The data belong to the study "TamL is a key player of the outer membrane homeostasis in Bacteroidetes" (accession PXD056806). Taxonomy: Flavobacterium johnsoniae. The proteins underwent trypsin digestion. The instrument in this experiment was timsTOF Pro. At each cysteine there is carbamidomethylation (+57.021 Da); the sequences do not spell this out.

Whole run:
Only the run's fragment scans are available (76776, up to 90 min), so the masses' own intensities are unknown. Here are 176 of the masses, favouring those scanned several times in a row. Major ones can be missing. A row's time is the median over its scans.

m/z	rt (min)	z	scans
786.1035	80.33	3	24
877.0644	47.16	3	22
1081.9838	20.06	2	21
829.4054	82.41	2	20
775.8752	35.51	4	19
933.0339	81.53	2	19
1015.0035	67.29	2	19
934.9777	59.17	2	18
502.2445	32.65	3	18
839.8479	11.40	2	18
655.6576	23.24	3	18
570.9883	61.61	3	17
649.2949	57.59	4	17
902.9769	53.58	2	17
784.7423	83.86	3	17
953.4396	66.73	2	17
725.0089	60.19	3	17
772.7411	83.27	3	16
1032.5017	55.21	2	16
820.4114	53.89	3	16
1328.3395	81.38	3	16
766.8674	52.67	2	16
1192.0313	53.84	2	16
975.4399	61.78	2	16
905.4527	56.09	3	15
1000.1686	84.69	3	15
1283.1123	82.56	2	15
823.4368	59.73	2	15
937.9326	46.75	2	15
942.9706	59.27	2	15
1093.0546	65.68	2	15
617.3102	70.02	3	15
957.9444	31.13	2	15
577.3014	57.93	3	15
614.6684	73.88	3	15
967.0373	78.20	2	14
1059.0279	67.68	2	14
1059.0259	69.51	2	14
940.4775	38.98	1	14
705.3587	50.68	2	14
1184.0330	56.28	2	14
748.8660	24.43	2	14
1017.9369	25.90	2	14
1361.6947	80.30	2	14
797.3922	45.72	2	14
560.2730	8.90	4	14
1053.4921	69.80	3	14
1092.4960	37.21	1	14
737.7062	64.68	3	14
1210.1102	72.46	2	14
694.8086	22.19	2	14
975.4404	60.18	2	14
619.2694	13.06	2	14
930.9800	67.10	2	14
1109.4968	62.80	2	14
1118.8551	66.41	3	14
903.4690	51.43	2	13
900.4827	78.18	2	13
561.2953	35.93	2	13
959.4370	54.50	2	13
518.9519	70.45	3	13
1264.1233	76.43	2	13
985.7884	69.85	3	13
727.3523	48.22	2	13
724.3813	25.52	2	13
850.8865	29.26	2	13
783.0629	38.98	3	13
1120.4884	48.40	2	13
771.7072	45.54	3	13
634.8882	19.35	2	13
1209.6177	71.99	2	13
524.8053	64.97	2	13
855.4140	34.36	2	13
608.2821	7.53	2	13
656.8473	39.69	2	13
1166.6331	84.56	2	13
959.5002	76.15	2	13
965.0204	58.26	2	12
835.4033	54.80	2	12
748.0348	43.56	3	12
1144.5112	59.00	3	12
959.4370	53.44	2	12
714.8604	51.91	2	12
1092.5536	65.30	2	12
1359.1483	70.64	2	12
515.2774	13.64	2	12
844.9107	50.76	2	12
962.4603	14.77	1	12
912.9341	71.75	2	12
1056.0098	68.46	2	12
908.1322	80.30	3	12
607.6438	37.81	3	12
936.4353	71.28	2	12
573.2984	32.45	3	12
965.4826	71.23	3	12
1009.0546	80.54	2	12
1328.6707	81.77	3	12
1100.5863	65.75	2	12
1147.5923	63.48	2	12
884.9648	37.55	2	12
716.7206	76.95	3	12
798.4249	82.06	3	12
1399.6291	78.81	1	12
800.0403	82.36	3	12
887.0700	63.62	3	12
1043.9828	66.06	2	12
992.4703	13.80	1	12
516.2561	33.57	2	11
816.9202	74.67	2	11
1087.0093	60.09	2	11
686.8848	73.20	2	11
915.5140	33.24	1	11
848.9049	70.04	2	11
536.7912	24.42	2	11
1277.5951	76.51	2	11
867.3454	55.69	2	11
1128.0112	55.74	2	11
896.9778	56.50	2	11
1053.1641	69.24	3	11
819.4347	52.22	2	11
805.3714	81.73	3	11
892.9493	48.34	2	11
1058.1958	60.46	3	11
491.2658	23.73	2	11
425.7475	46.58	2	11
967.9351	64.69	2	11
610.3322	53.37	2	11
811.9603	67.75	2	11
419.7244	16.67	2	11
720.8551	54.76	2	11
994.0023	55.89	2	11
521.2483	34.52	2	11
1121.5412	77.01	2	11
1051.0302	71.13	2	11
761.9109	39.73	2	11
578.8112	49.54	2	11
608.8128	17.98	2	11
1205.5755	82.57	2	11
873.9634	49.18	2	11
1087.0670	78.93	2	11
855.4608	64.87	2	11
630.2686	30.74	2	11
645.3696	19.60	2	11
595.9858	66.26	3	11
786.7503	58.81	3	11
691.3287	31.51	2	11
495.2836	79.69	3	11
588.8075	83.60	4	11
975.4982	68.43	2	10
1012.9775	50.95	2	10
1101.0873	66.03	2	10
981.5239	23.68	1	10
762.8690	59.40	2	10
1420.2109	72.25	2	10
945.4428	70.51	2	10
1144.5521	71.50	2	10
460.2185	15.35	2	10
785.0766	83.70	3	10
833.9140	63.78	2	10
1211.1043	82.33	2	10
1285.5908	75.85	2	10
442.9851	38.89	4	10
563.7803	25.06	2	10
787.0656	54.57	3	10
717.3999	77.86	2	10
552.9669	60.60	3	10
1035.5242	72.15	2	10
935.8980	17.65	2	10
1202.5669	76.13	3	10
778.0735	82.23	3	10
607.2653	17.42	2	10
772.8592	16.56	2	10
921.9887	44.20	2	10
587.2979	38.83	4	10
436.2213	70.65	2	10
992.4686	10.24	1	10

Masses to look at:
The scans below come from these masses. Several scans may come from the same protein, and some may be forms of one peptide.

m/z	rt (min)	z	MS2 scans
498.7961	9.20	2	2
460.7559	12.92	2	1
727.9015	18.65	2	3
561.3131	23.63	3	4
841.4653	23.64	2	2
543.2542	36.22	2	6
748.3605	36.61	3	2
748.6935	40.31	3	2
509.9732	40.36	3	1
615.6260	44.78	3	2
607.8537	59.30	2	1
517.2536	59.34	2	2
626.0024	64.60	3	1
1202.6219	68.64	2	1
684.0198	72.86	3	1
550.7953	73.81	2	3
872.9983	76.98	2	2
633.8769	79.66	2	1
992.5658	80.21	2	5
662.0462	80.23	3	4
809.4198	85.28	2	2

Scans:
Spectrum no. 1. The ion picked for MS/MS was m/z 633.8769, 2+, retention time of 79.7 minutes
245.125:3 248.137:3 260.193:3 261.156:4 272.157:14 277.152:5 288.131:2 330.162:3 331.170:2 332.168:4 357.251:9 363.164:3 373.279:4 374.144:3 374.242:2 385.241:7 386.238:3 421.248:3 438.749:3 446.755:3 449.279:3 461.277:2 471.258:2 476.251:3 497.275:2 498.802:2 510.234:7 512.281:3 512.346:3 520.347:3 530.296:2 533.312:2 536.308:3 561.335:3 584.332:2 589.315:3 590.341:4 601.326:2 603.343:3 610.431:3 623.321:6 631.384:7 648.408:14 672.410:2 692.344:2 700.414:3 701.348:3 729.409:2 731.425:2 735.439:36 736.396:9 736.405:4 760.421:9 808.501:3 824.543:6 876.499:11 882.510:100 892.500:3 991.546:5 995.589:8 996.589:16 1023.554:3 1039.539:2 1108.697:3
Possible sequences:
#1 ASLLFSQFILK (99%)
From: Glutamine--tRNA ligase (Fjoh_1012, A5FL79)
Peak labels: 260.19 [y2], 373.28 [y3], 520.35 [y4], 648.41 [y5], 735.44 [y6], 882.51 [y7], 995.59 [y8], 1108.70 [y9], 272.16 [b3], 385.24 [b4], 631.38 [y5-NH3], 601.33 [b6-H2O], 357.25 [a4], 363.16 [internal FSQ], 374.24 [internal LLF], 461.28 [internal SLLF], 476.25 [internal LFSQ], 510.23 [internal FSQF]

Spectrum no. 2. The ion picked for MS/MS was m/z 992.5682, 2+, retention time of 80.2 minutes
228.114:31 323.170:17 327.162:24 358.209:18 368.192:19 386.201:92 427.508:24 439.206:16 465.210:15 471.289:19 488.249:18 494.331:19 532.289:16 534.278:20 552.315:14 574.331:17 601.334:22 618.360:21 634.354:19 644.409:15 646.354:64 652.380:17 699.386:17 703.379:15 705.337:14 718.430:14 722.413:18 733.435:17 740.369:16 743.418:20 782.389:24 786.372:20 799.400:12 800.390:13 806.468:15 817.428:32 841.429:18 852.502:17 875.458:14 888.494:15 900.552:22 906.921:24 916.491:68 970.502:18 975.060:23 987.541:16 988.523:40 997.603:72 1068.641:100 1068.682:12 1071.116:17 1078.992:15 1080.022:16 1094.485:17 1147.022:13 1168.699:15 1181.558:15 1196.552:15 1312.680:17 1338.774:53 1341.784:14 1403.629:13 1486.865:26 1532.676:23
Possible sequences:
#1 GGSALLFGNVAPGGIVNLVTK (90%)
From: TonB-dependent siderophore receptor (Fjoh_2280, A5FHK7)
Peak labels: 900.55 [y9], 997.60 [y10], 1068.64 [y11], 1338.77 [y14], 743.42 [y15++], 386.20 [b5], 646.35 [b7], 703.38 [b8], 817.43 [b9], 916.49 [b10], 987.54 [b11], 368.19 [b5-H2O], 799.40 [b9-H2O], 800.39 [b9-NH3], 970.50 [b11-NH3], 358.21 [a5], 618.36 [a7], 888.49 [a10]

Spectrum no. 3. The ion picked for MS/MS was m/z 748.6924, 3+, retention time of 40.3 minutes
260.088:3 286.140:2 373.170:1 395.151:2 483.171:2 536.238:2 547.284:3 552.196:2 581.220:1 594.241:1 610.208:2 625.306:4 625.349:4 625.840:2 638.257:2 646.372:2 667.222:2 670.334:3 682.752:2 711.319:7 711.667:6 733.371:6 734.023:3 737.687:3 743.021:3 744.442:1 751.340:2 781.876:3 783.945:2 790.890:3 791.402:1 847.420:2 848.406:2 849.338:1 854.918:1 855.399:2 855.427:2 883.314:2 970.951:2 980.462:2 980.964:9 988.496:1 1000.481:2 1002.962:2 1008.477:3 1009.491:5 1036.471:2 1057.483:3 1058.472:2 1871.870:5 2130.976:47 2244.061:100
Possible sequences:
#1 IN(deam)GSYENSESFRDVVKNER (85%)
From: TonB-dependent siderophore receptor (Fjoh_2280, A5FHK7)
Peak labels: 744.44 [y6], 733.37 [y12++], 854.92 [y14++], 1871.87 [y15], 1008.48 [y17++], 2130.98 [y18], 286.14 [b3], 373.17 [b4], 536.24 [b5], 970.95 [b17++], 781.88 [y13-NH3++], 1057.48 [y18-NH3++], 849.34 [b8-NH3], 743.02 [precursor-NH3+++], 2244.06 [precursor], 260.09 [internal N(deam)GS], 855.43 [y14++ isotope]

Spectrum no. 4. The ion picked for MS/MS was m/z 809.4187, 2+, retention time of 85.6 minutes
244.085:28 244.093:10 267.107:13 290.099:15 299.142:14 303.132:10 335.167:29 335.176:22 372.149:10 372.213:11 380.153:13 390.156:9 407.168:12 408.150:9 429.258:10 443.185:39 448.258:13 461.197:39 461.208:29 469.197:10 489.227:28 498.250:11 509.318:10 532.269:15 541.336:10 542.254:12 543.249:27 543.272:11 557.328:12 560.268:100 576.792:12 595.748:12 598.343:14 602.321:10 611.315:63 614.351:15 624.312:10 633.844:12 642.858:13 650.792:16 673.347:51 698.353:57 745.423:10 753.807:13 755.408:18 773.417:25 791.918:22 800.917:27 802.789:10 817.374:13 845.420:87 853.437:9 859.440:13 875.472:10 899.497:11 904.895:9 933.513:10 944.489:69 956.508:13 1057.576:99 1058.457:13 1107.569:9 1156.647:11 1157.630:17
Possible sequences: unidentified
Seems to contain ions of: ASSSQVLVFSYIGMK (2+), giving 335.18 [y3], 448.26 [y4], 461.20 [b5], 560.27 [b6], 673.35 [b7], 698.35 [y6], 845.42 [y7], 944.49 [y8], 1057.58 [y9], 1156.65 [y10]

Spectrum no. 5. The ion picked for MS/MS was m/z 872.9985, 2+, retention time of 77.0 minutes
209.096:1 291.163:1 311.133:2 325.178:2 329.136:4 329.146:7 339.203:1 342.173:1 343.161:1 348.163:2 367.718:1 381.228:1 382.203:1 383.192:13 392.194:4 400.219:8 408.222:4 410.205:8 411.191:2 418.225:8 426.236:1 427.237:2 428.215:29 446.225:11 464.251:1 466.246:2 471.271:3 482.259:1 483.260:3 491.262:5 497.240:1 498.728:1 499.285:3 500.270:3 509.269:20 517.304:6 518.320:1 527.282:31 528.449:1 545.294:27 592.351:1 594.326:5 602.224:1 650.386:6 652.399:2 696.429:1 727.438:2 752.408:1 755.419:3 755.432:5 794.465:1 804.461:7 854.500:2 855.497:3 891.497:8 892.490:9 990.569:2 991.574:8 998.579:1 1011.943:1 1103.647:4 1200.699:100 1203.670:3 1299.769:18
Possible sequences:
#1 GTTSVVPIVSPISGFVGK (90%)
From: Efflux transporter, RND family, MFP subunit (Fjoh_3345, A5FEL1)
Peak labels: 594.33 [y6], 804.46 [y8], 891.50 [y9], 990.57 [y10], 1103.65 [y11], 1200.70 [y12], 1299.77 [y13], 650.39 [y13++], 446.23 [b5], 545.29 [b6], 755.43 [b8], 854.50 [b9], 329.15 [b4-H2O], 428.22 [b5-H2O], 527.28 [b6-H2O], 727.44 [a8]

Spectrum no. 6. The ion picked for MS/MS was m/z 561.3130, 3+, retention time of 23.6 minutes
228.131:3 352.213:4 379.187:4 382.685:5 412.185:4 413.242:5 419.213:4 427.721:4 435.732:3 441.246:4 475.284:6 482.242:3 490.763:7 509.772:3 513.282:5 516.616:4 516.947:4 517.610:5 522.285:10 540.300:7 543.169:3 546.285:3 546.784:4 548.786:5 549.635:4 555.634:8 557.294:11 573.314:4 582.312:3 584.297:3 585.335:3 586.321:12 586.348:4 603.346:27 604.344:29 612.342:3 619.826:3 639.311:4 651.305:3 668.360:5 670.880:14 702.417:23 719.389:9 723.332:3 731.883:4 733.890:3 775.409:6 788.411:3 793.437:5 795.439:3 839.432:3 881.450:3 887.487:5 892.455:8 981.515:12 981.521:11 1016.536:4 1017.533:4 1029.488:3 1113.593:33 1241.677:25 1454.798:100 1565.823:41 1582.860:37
Possible sequences:
#1 VQNVKPENAVQTVGAK (99%)
From: TonB-dependent siderophore receptor (Fjoh_2280, A5FHK7)
Peak labels: 475.28 [y5], 603.35 [y6], 702.42 [y7], 887.49 [y9], 1016.54 [y10], 1113.59 [y11], 557.29 [y11++], 1241.68 [y12], 670.88 [y13++], 1454.80 [y14], 1582.86 [y15], 228.13 [b2], 441.25 [b4], 795.44 [b7], 490.76 [b9++], 540.30 [b10++], 585.34 [y6-H2O], 586.32 [y6-NH3], 435.73 [y9-NH3++], 548.79 [y11-NH3++], 612.34 [y12-H2O++], 719.39 [y14-NH3++], 1565.82 [y15-NH3], 892.46 [b8-NH3], 482.24 [b9-NH3++], 555.63 [precursor-NH3+++], 412.19 [internal PENA], 639.31 [internal PENAVQ], 1017.53 [y10 isotope]

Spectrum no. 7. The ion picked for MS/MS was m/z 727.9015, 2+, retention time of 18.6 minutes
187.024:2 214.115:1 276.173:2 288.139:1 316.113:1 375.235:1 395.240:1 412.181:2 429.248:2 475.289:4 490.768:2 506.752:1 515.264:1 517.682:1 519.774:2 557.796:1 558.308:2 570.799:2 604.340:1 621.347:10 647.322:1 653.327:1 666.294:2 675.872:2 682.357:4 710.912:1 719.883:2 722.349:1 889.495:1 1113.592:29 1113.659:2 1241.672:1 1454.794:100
Relative to scan 6, this peptide measures about 227.13 Da lighter. Shared peaks include scan 6's y5, y11 and y12. Shifted by that mass: that scan's b4 to 214.12 (b2 here).
Possible sequences:
#1 NVKPENAVQTVGAK (65%)
From: TonB-dependent siderophore receptor (Fjoh_2280, A5FHK7), if the peptide is right
Peak labels: 475.29 [y5], 1113.59 [y11], 1241.67 [y12], 621.35 [y12++], 214.12 [b2], 682.36 [b6], 490.77 [b9++], 1454.79 [precursor], 412.18 [internal PENA]

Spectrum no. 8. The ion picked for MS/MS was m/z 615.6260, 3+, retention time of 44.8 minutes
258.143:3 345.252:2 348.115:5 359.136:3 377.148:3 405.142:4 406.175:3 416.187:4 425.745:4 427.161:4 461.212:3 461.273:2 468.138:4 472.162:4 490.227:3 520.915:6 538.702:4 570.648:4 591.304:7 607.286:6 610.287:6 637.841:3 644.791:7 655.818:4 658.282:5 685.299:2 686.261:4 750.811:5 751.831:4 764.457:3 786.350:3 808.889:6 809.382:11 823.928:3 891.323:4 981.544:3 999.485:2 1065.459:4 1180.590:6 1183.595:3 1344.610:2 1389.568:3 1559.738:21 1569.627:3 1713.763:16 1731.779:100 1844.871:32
Possible sequences: no confident match

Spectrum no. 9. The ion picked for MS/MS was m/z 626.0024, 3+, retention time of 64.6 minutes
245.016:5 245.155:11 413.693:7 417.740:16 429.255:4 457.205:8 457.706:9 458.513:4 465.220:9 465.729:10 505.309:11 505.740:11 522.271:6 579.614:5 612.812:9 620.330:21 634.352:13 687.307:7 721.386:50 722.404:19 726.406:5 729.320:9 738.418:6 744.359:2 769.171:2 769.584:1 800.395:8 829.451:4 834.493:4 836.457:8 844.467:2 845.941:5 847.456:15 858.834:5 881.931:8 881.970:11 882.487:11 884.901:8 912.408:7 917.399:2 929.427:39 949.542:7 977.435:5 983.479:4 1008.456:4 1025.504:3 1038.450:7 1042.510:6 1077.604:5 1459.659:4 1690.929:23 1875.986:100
Possible sequences:
#1 NASEREIEILSEMVKK (99%)
From: Glutamine--tRNA ligase (Fjoh_1012, A5FL79)
Peak labels: 505.31 [y4], 634.35 [y5], 721.39 [y6], 417.74 [y7++], 1690.93 [y14], 845.94 [y14++], 687.31 [b6], 800.40 [b7], 929.43 [b8], 465.22 [b8++], 1042.51 [b9], 912.41 [b8-NH3], 1025.50 [b9-NH3], 612.81 [b11-H2O++], 620.33 [precursor-NH3+++]

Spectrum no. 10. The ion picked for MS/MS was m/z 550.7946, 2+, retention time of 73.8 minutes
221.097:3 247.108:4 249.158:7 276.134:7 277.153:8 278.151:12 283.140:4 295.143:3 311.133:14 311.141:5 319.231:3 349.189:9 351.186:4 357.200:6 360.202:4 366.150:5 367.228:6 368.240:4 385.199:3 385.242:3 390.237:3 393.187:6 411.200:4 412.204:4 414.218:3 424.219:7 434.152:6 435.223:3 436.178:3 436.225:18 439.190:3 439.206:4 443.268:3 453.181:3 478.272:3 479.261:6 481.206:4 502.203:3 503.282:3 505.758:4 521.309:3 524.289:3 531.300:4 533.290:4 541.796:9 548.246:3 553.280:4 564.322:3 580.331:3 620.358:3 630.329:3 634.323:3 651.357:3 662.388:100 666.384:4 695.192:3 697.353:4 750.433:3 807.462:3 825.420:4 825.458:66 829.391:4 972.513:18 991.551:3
Possible sequences:
#1 GAFYLLSAMK (99%)
From: Efflux transporter, RND family, MFP subunit (Fjoh_3345, A5FEL1)
Peak labels: 278.15 [y2], 349.19 [y3], 436.23 [y4], 662.39 [y6], 825.46 [y7], 972.51 [y8], 276.13 [b3], 439.19 [b4], 531.30 [y5-H2O], 411.20 [a4], 541.80 [precursor-H2O++], 249.16 [internal YL-CO], 277.15 [internal YL], 311.14 [internal FY], 385.24 [internal LLSA], 390.24 [internal YLL], 424.22 [internal FYL]

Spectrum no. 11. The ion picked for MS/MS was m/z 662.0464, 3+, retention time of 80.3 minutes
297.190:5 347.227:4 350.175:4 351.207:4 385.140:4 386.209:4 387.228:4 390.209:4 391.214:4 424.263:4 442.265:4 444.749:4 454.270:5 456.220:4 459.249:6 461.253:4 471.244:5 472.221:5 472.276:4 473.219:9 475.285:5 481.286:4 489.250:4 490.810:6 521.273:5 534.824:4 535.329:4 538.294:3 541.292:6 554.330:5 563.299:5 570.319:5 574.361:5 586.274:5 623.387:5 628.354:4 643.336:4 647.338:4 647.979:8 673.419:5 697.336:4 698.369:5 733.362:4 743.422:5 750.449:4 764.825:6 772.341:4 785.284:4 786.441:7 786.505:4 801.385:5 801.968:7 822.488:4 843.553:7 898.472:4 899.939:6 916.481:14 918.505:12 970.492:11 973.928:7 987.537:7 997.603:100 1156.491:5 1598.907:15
The same neutral mass as scan 2, in a different charge state and at about the same time. Shared peaks include scan 2's b5, b10, b11, y10 and y15++.
Possible sequences:
#1 GGSALLFGNVAPGGIVNLVTK (90%)
From: TonB-dependent siderophore receptor (Fjoh_2280, A5FHK7)
Peak labels: 347.23 [y3], 574.36 [y5], 673.42 [y6], 786.51 [y7], 997.60 [y10], 534.82 [y11++], 743.42 [y15++], 1598.91 [y16], 386.21 [b5], 916.48 [b10], 987.54 [b11], 442.27 [y9-NH3++], 481.29 [b6-H2O], 628.35 [b7-H2O], 898.47 [b10-H2O], 970.49 [b11-NH3], 538.29 [internal PGGIVN], 535.33 [y11++ isotope]

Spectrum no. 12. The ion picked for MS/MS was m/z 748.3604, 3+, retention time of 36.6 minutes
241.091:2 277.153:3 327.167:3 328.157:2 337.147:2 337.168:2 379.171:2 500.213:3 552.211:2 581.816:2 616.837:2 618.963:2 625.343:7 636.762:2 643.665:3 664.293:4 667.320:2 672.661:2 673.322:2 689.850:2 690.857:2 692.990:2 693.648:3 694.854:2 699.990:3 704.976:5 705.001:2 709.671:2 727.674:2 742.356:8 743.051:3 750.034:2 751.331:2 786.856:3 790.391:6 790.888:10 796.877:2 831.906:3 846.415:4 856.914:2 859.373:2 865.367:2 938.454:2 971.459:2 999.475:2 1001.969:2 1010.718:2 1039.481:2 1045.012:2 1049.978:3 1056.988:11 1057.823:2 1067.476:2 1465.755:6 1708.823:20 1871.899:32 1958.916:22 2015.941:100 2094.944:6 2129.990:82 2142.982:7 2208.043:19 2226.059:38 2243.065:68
Possible sequences:
#1 INGSYENSESFRDVVKNER (99%)
From: TonB-dependent siderophore receptor (Fjoh_2280, A5FHK7)
Peak labels: 581.82 [y9++], 625.34 [y10++], 689.85 [y11++], 1465.76 [y12], 790.39 [y13++], 1708.82 [y14], 1871.90 [y15], 1958.92 [y16], 2015.94 [y17], 2129.99 [y18], 664.29 [b6], 865.37 [b8], 846.42 [y14-NH3++], 971.46 [y16-NH3++], 999.48 [y17-H2O++], 1056.99 [y18-NH3++], 742.36 [precursor-H2O+++], 2243.07 [precursor], 790.89 [y13++ isotope]

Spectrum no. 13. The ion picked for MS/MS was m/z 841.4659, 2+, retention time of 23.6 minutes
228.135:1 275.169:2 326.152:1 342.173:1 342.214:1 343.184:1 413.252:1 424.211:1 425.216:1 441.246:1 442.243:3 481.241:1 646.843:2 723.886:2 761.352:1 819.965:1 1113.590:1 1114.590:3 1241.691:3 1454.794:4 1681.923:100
Same neutral mass as scan 6, at another charge and at about the same time. Recurring here: scan 6's b2, b4, y11, y12 and y14.
Possible sequences:
#1 VQNVKPENAVQTVGAK (90%)
From: TonB-dependent siderophore receptor (Fjoh_2280, A5FHK7)
Peak labels: 275.17 [y3], 1113.59 [y11], 1241.69 [y12], 1454.79 [y14], 228.14 [b2], 342.17 [b3], 441.25 [b4], 424.21 [b4-NH3], 723.89 [b14-H2O++], 413.25 [a4], 1681.92 [precursor]

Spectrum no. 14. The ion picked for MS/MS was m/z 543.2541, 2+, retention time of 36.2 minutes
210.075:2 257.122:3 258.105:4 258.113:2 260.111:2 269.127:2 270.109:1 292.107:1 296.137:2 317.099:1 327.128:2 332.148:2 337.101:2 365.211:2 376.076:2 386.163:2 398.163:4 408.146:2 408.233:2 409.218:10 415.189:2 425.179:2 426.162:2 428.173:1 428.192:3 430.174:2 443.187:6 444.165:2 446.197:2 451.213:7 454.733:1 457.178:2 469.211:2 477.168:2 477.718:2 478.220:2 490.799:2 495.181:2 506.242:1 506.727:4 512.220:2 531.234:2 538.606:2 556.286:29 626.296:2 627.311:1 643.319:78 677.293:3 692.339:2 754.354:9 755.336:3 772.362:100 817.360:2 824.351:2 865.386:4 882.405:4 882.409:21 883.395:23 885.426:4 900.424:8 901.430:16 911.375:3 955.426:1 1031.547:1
Possible sequences:
#1 GGAQESFFSR (99%)
From: TonB-dependent siderophore receptor (Fjoh_2280, A5FHK7)
Peak labels: 409.22 [y3], 556.29 [y4], 643.32 [y5], 772.36 [y6], 900.42 [y7], 443.19 [b5], 677.29 [b7], 824.35 [b8], 626.30 [y5-NH3], 754.35 [y6-H2O], 755.34 [y6-NH3], 882.41 [y7-H2O], 883.40 [y7-NH3], 477.72 [y8-NH3++], 296.14 [b4-H2O], 425.18 [b5-H2O], 426.16 [b5-NH3], 257.12 [internal GAQ], 478.22 [y8-NH3++ isotope]

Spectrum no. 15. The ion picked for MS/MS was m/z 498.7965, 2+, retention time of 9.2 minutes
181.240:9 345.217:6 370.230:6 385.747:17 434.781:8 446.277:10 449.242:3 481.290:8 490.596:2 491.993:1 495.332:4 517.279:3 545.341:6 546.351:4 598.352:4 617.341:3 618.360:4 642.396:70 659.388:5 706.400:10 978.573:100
Possible sequences:
#1 EPKPVTAVR (99%)
From: TonB-dependent siderophore receptor (Fjoh_2280, A5FHK7)
Peak labels: 446.28 [y4], 545.34 [y5], 642.40 [y6], 385.75 [y7++]

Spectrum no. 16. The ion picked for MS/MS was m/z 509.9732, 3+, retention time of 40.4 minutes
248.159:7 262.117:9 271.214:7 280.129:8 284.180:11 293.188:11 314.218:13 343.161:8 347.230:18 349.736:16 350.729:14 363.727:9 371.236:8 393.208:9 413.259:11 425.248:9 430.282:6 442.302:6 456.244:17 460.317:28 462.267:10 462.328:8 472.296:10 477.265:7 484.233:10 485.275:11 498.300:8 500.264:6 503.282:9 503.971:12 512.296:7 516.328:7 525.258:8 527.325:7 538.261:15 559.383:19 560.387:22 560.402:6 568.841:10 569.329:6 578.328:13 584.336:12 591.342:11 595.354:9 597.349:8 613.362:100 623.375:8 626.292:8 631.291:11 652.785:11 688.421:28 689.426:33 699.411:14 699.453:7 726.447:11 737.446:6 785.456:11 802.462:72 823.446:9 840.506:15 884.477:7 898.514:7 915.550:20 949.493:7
Possible sequences:
#1 GKKGEILNEVIVTK (99%)
From: TonB-dependent siderophore receptor (Fjoh_2280, A5FHK7)
Peak labels: 248.16 [y2], 347.23 [y3], 460.32 [y4], 559.38 [y5], 688.42 [y6], 802.46 [y7], 915.55 [y8], 314.22 [b3], 371.24 [b4], 613.36 [b6], 726.45 [b7], 363.73 [b7++], 840.51 [b8], 485.28 [b9++], 591.34 [b11++], 442.30 [y4-H2O], 898.51 [y8-NH3], 595.35 [b6-H2O], 503.97 [precursor-H2O+++], 343.16 [internal NEV], 456.24 [internal LNEV]

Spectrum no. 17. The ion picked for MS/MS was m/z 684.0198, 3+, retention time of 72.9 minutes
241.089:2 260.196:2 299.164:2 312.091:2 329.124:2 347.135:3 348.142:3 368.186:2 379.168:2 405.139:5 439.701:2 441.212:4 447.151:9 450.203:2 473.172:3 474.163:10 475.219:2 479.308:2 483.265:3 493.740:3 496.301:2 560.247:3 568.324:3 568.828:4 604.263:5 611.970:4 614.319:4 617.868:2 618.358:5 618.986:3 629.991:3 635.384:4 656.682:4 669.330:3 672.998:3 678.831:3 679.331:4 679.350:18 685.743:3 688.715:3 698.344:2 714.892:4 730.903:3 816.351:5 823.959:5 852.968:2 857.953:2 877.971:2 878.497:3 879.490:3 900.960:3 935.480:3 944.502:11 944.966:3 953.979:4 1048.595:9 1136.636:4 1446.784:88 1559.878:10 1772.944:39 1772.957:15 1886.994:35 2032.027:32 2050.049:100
Possible sequences:
#1 YNS(-h2o)GSIPDVSGLDKVEFLK (85%)
From: TonB-dependent siderophore receptor (Fjoh_2280, A5FHK7)
Peak labels: 260.20 [y2], 635.38 [y5], 878.50 [y7], 496.30 [y8++], 1048.60 [y9], 568.32 [y10++], 617.87 [y11++], 1446.78 [y13], 1559.88 [y14], 823.96 [y15++], 1772.94 [y17], 1886.99 [y18], 347.14 [b3], 604.26 [b6], 816.35 [b8], 618.36 [y5-NH3], 714.89 [y13-H2O++], 877.97 [y17-H2O++], 935.48 [y18-NH3++], 329.12 [b3-H2O], 473.17 [b5-H2O], 474.16 [b5-NH3], 2050.05 [precursor]

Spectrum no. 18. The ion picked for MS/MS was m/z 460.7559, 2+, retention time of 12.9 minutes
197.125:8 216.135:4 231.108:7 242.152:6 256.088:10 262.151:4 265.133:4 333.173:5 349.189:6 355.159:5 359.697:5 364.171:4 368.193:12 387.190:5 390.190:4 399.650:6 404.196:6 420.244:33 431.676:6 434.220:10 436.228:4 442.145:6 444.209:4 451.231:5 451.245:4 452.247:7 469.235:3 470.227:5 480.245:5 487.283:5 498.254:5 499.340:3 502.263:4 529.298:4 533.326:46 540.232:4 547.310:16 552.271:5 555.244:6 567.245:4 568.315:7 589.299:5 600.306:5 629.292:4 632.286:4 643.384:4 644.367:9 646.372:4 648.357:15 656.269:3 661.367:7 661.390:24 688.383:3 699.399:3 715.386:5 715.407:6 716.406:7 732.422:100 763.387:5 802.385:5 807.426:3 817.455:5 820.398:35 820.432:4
Possible sequences:
#1 STAQLSSVK (99%)
From: TonB-dependent siderophore receptor (Fjoh_2280, A5FHK7)
Peak labels: 420.24 [y4], 533.33 [y5], 661.39 [y6], 732.42 [y7], 643.38 [y6-H2O], 644.37 [y6-NH3], 715.41 [y7-NH3], 452.25 [precursor-NH3++], 242.15 [internal QL]

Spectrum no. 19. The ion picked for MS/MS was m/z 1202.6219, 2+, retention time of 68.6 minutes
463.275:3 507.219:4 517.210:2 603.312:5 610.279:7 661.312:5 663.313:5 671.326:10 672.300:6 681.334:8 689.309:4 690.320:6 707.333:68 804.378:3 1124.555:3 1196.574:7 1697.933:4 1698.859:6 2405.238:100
Possible sequences:
#1 ANGYTTVPPQNSAEVSTLIGGTVK (60%)
From: Efflux transporter, RND family, MFP subunit (Fjoh_3345, A5FEL1), if the peptide is right
Peak labels: 1697.93 [y17], 507.22 [b5], 707.33 [b7], 804.38 [b8], 690.32 [b7-NH3]

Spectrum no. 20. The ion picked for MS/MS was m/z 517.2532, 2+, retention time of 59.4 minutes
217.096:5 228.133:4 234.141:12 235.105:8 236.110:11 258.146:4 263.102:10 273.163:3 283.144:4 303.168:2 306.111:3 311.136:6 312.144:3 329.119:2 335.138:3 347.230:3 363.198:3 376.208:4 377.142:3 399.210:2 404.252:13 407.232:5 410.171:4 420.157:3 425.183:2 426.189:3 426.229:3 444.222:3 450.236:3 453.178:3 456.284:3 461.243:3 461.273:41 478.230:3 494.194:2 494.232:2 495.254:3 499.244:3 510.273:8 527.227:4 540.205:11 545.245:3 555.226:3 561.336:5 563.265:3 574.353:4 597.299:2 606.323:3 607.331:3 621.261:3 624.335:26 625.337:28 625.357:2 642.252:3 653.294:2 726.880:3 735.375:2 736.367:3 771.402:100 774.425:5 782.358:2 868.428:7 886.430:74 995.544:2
Possible sequences:
#1 FDFYGGLSK (99%)
From: TonB-dependent siderophore receptor (Fjoh_2280, A5FHK7)
Peak labels: 347.23 [y3], 404.25 [y4], 461.27 [y5], 624.34 [y6], 771.40 [y7], 886.43 [y8], 263.10 [b2], 410.17 [b3], 606.32 [y6-H2O], 555.23 [b4-H2O], 235.11 [a2], 228.13 [internal GGL], 258.15 [internal GLS], 283.14 [internal FY-CO], 311.14 [internal FY], 425.18 [internal FYGG]

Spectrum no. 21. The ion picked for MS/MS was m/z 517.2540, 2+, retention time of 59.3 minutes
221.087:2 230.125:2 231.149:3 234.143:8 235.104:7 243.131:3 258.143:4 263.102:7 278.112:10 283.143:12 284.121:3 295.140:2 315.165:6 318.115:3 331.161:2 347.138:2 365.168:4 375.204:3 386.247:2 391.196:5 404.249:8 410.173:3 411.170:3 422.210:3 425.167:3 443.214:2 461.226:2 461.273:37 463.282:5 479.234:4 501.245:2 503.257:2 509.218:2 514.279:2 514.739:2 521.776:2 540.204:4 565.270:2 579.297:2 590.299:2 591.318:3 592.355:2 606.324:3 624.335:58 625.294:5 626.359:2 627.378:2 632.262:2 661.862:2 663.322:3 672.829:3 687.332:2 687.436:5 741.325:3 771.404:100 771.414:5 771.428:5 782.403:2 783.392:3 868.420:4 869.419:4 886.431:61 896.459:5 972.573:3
The same precursor as scan 20 and at about the same time. The peaks in common include scan 20's b2, b3, y4, y5, y6, y7 and y8.
Possible sequences:
#1 FDFYGGLSK (99%)
From: TonB-dependent siderophore receptor (Fjoh_2280, A5FHK7)
Peak labels: 234.14 [y2], 404.25 [y4], 461.27 [y5], 624.34 [y6], 771.40 [y7], 886.43 [y8], 263.10 [b2], 410.17 [b3], 606.32 [y6-H2O], 868.42 [y8-H2O], 258.14 [internal GLS], 278.11 [internal YGG], 315.17 [internal GGLS], 391.20 [internal YGGL], 869.42 [y8-H2O isotope]

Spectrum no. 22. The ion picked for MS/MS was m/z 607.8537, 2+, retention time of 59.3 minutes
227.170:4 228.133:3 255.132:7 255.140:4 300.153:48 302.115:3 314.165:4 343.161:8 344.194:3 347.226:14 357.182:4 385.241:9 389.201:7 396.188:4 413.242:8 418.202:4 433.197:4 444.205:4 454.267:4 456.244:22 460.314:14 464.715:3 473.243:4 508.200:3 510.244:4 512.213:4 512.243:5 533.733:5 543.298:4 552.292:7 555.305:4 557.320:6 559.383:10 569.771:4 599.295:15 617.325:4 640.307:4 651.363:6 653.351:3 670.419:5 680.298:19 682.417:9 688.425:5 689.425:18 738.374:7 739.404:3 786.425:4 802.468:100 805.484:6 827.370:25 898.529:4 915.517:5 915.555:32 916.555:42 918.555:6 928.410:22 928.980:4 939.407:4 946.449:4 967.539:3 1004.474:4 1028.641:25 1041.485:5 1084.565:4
Compared with scan 16, this peptide measures about 313.20 Da lighter. The peaks in common include scan 16's y3, y4, y5, y6, y7 and y8. Shifted by that mass: that scan's b6 to 300.15 (b3 here), b7 to 413.24 (b4 here).
Possible sequences:
#1 GEILNEVIVTK (99%)
From: TonB-dependent siderophore receptor (Fjoh_2280, A5FHK7)
Peak labels: 347.23 [y3], 460.31 [y4], 559.38 [y5], 688.43 [y6], 802.47 [y7], 915.56 [y8], 1028.64 [y9], 300.15 [b3], 413.24 [b4], 967.54 [b9], 670.42 [y6-H2O], 898.53 [y8-NH3], 738.37 [b7-NH3], 228.13 [internal LN], 343.16 [internal NEV], 456.24 [internal LNEV]

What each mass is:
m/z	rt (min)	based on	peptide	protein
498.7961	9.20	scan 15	EPKPVTAVR	TonB-dependent siderophore receptor (A5FHK7)
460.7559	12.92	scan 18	STAQLSSVK	TonB-dependent siderophore receptor (A5FHK7)
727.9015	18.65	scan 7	NVKPENAVQTVGAK (uncertain)	TonB-dependent siderophore receptor (A5FHK7), if the peptide is right
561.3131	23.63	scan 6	VQNVKPENAVQTVGAK	TonB-dependent siderophore receptor (A5FHK7)
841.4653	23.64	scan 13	VQNVKPENAVQTVGAK	TonB-dependent siderophore receptor (A5FHK7)
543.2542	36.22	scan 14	GGAQESFFSR	TonB-dependent siderophore receptor (A5FHK7)
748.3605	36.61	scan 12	INGSYENSESFRDVVKNER	TonB-dependent siderophore receptor (A5FHK7)
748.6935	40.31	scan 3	IN(deam)GSYENSESFRDVVKNER	TonB-dependent siderophore receptor (A5FHK7)
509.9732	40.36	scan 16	GKKGEILNEVIVTK	TonB-dependent siderophore receptor (A5FHK7)
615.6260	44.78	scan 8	no label	-
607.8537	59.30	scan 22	GEILNEVIVTK	TonB-dependent siderophore receptor (A5FHK7)
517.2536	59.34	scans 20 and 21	FDFYGGLSK	TonB-dependent siderophore receptor (A5FHK7)
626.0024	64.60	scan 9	NASEREIEILSEMVKK	Glutamine--tRNA ligase (A5FL79)
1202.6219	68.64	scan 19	ANGYTTVPPQNSAEVSTLIGGTVK (uncertain)	Efflux transporter, RND family, MFP subunit (A5FEL1), if the peptide is right
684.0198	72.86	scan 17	YNS(-h2o)GSIPDVSGLDKVEFLK	TonB-dependent siderophore receptor (A5FHK7)
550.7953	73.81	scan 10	GAFYLLSAMK	Efflux transporter, RND family, MFP subunit (A5FEL1)
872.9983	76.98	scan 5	GTTSVVPIVSPISGFVGK	Efflux transporter, RND family, MFP subunit (A5FEL1)
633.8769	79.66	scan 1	ASLLFSQFILK	Glutamine--tRNA ligase (A5FL79)
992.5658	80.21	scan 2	GGSALLFGNVAPGGIVNLVTK	TonB-dependent siderophore receptor (A5FHK7)
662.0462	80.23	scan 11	GGSALLFGNVAPGGIVNLVTK	TonB-dependent siderophore receptor (A5FHK7)
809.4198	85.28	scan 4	no label	-

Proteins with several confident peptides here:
- Scans 1 and 9: 2 peptides of Glutamine--tRNA ligase (Fjoh_1012, A5FL79). These scans cover residues 617-627 and 690-705 of its 705 residues.
- Scans 2, 3, 6, 11, 12, 13, 14, 15, 16, 17, 18, 20, 21 and 22: 10 peptides of TonB-dependent siderophore receptor (Fjoh_2280, A5FHK7). These scans cover residues 36-49, 52-60, 105-114, 130-169, 193-201, 207-225, 318-326 and 460-475 of its 742 residues. Scan 7 may belong here too.
- Scans 5 and 10: 2 peptides of Efflux transporter, RND family, MFP subunit (Fjoh_3345, A5FEL1). These scans cover residues 204-221 and 405-414 of its 421 residues. Scan 19 may belong here too.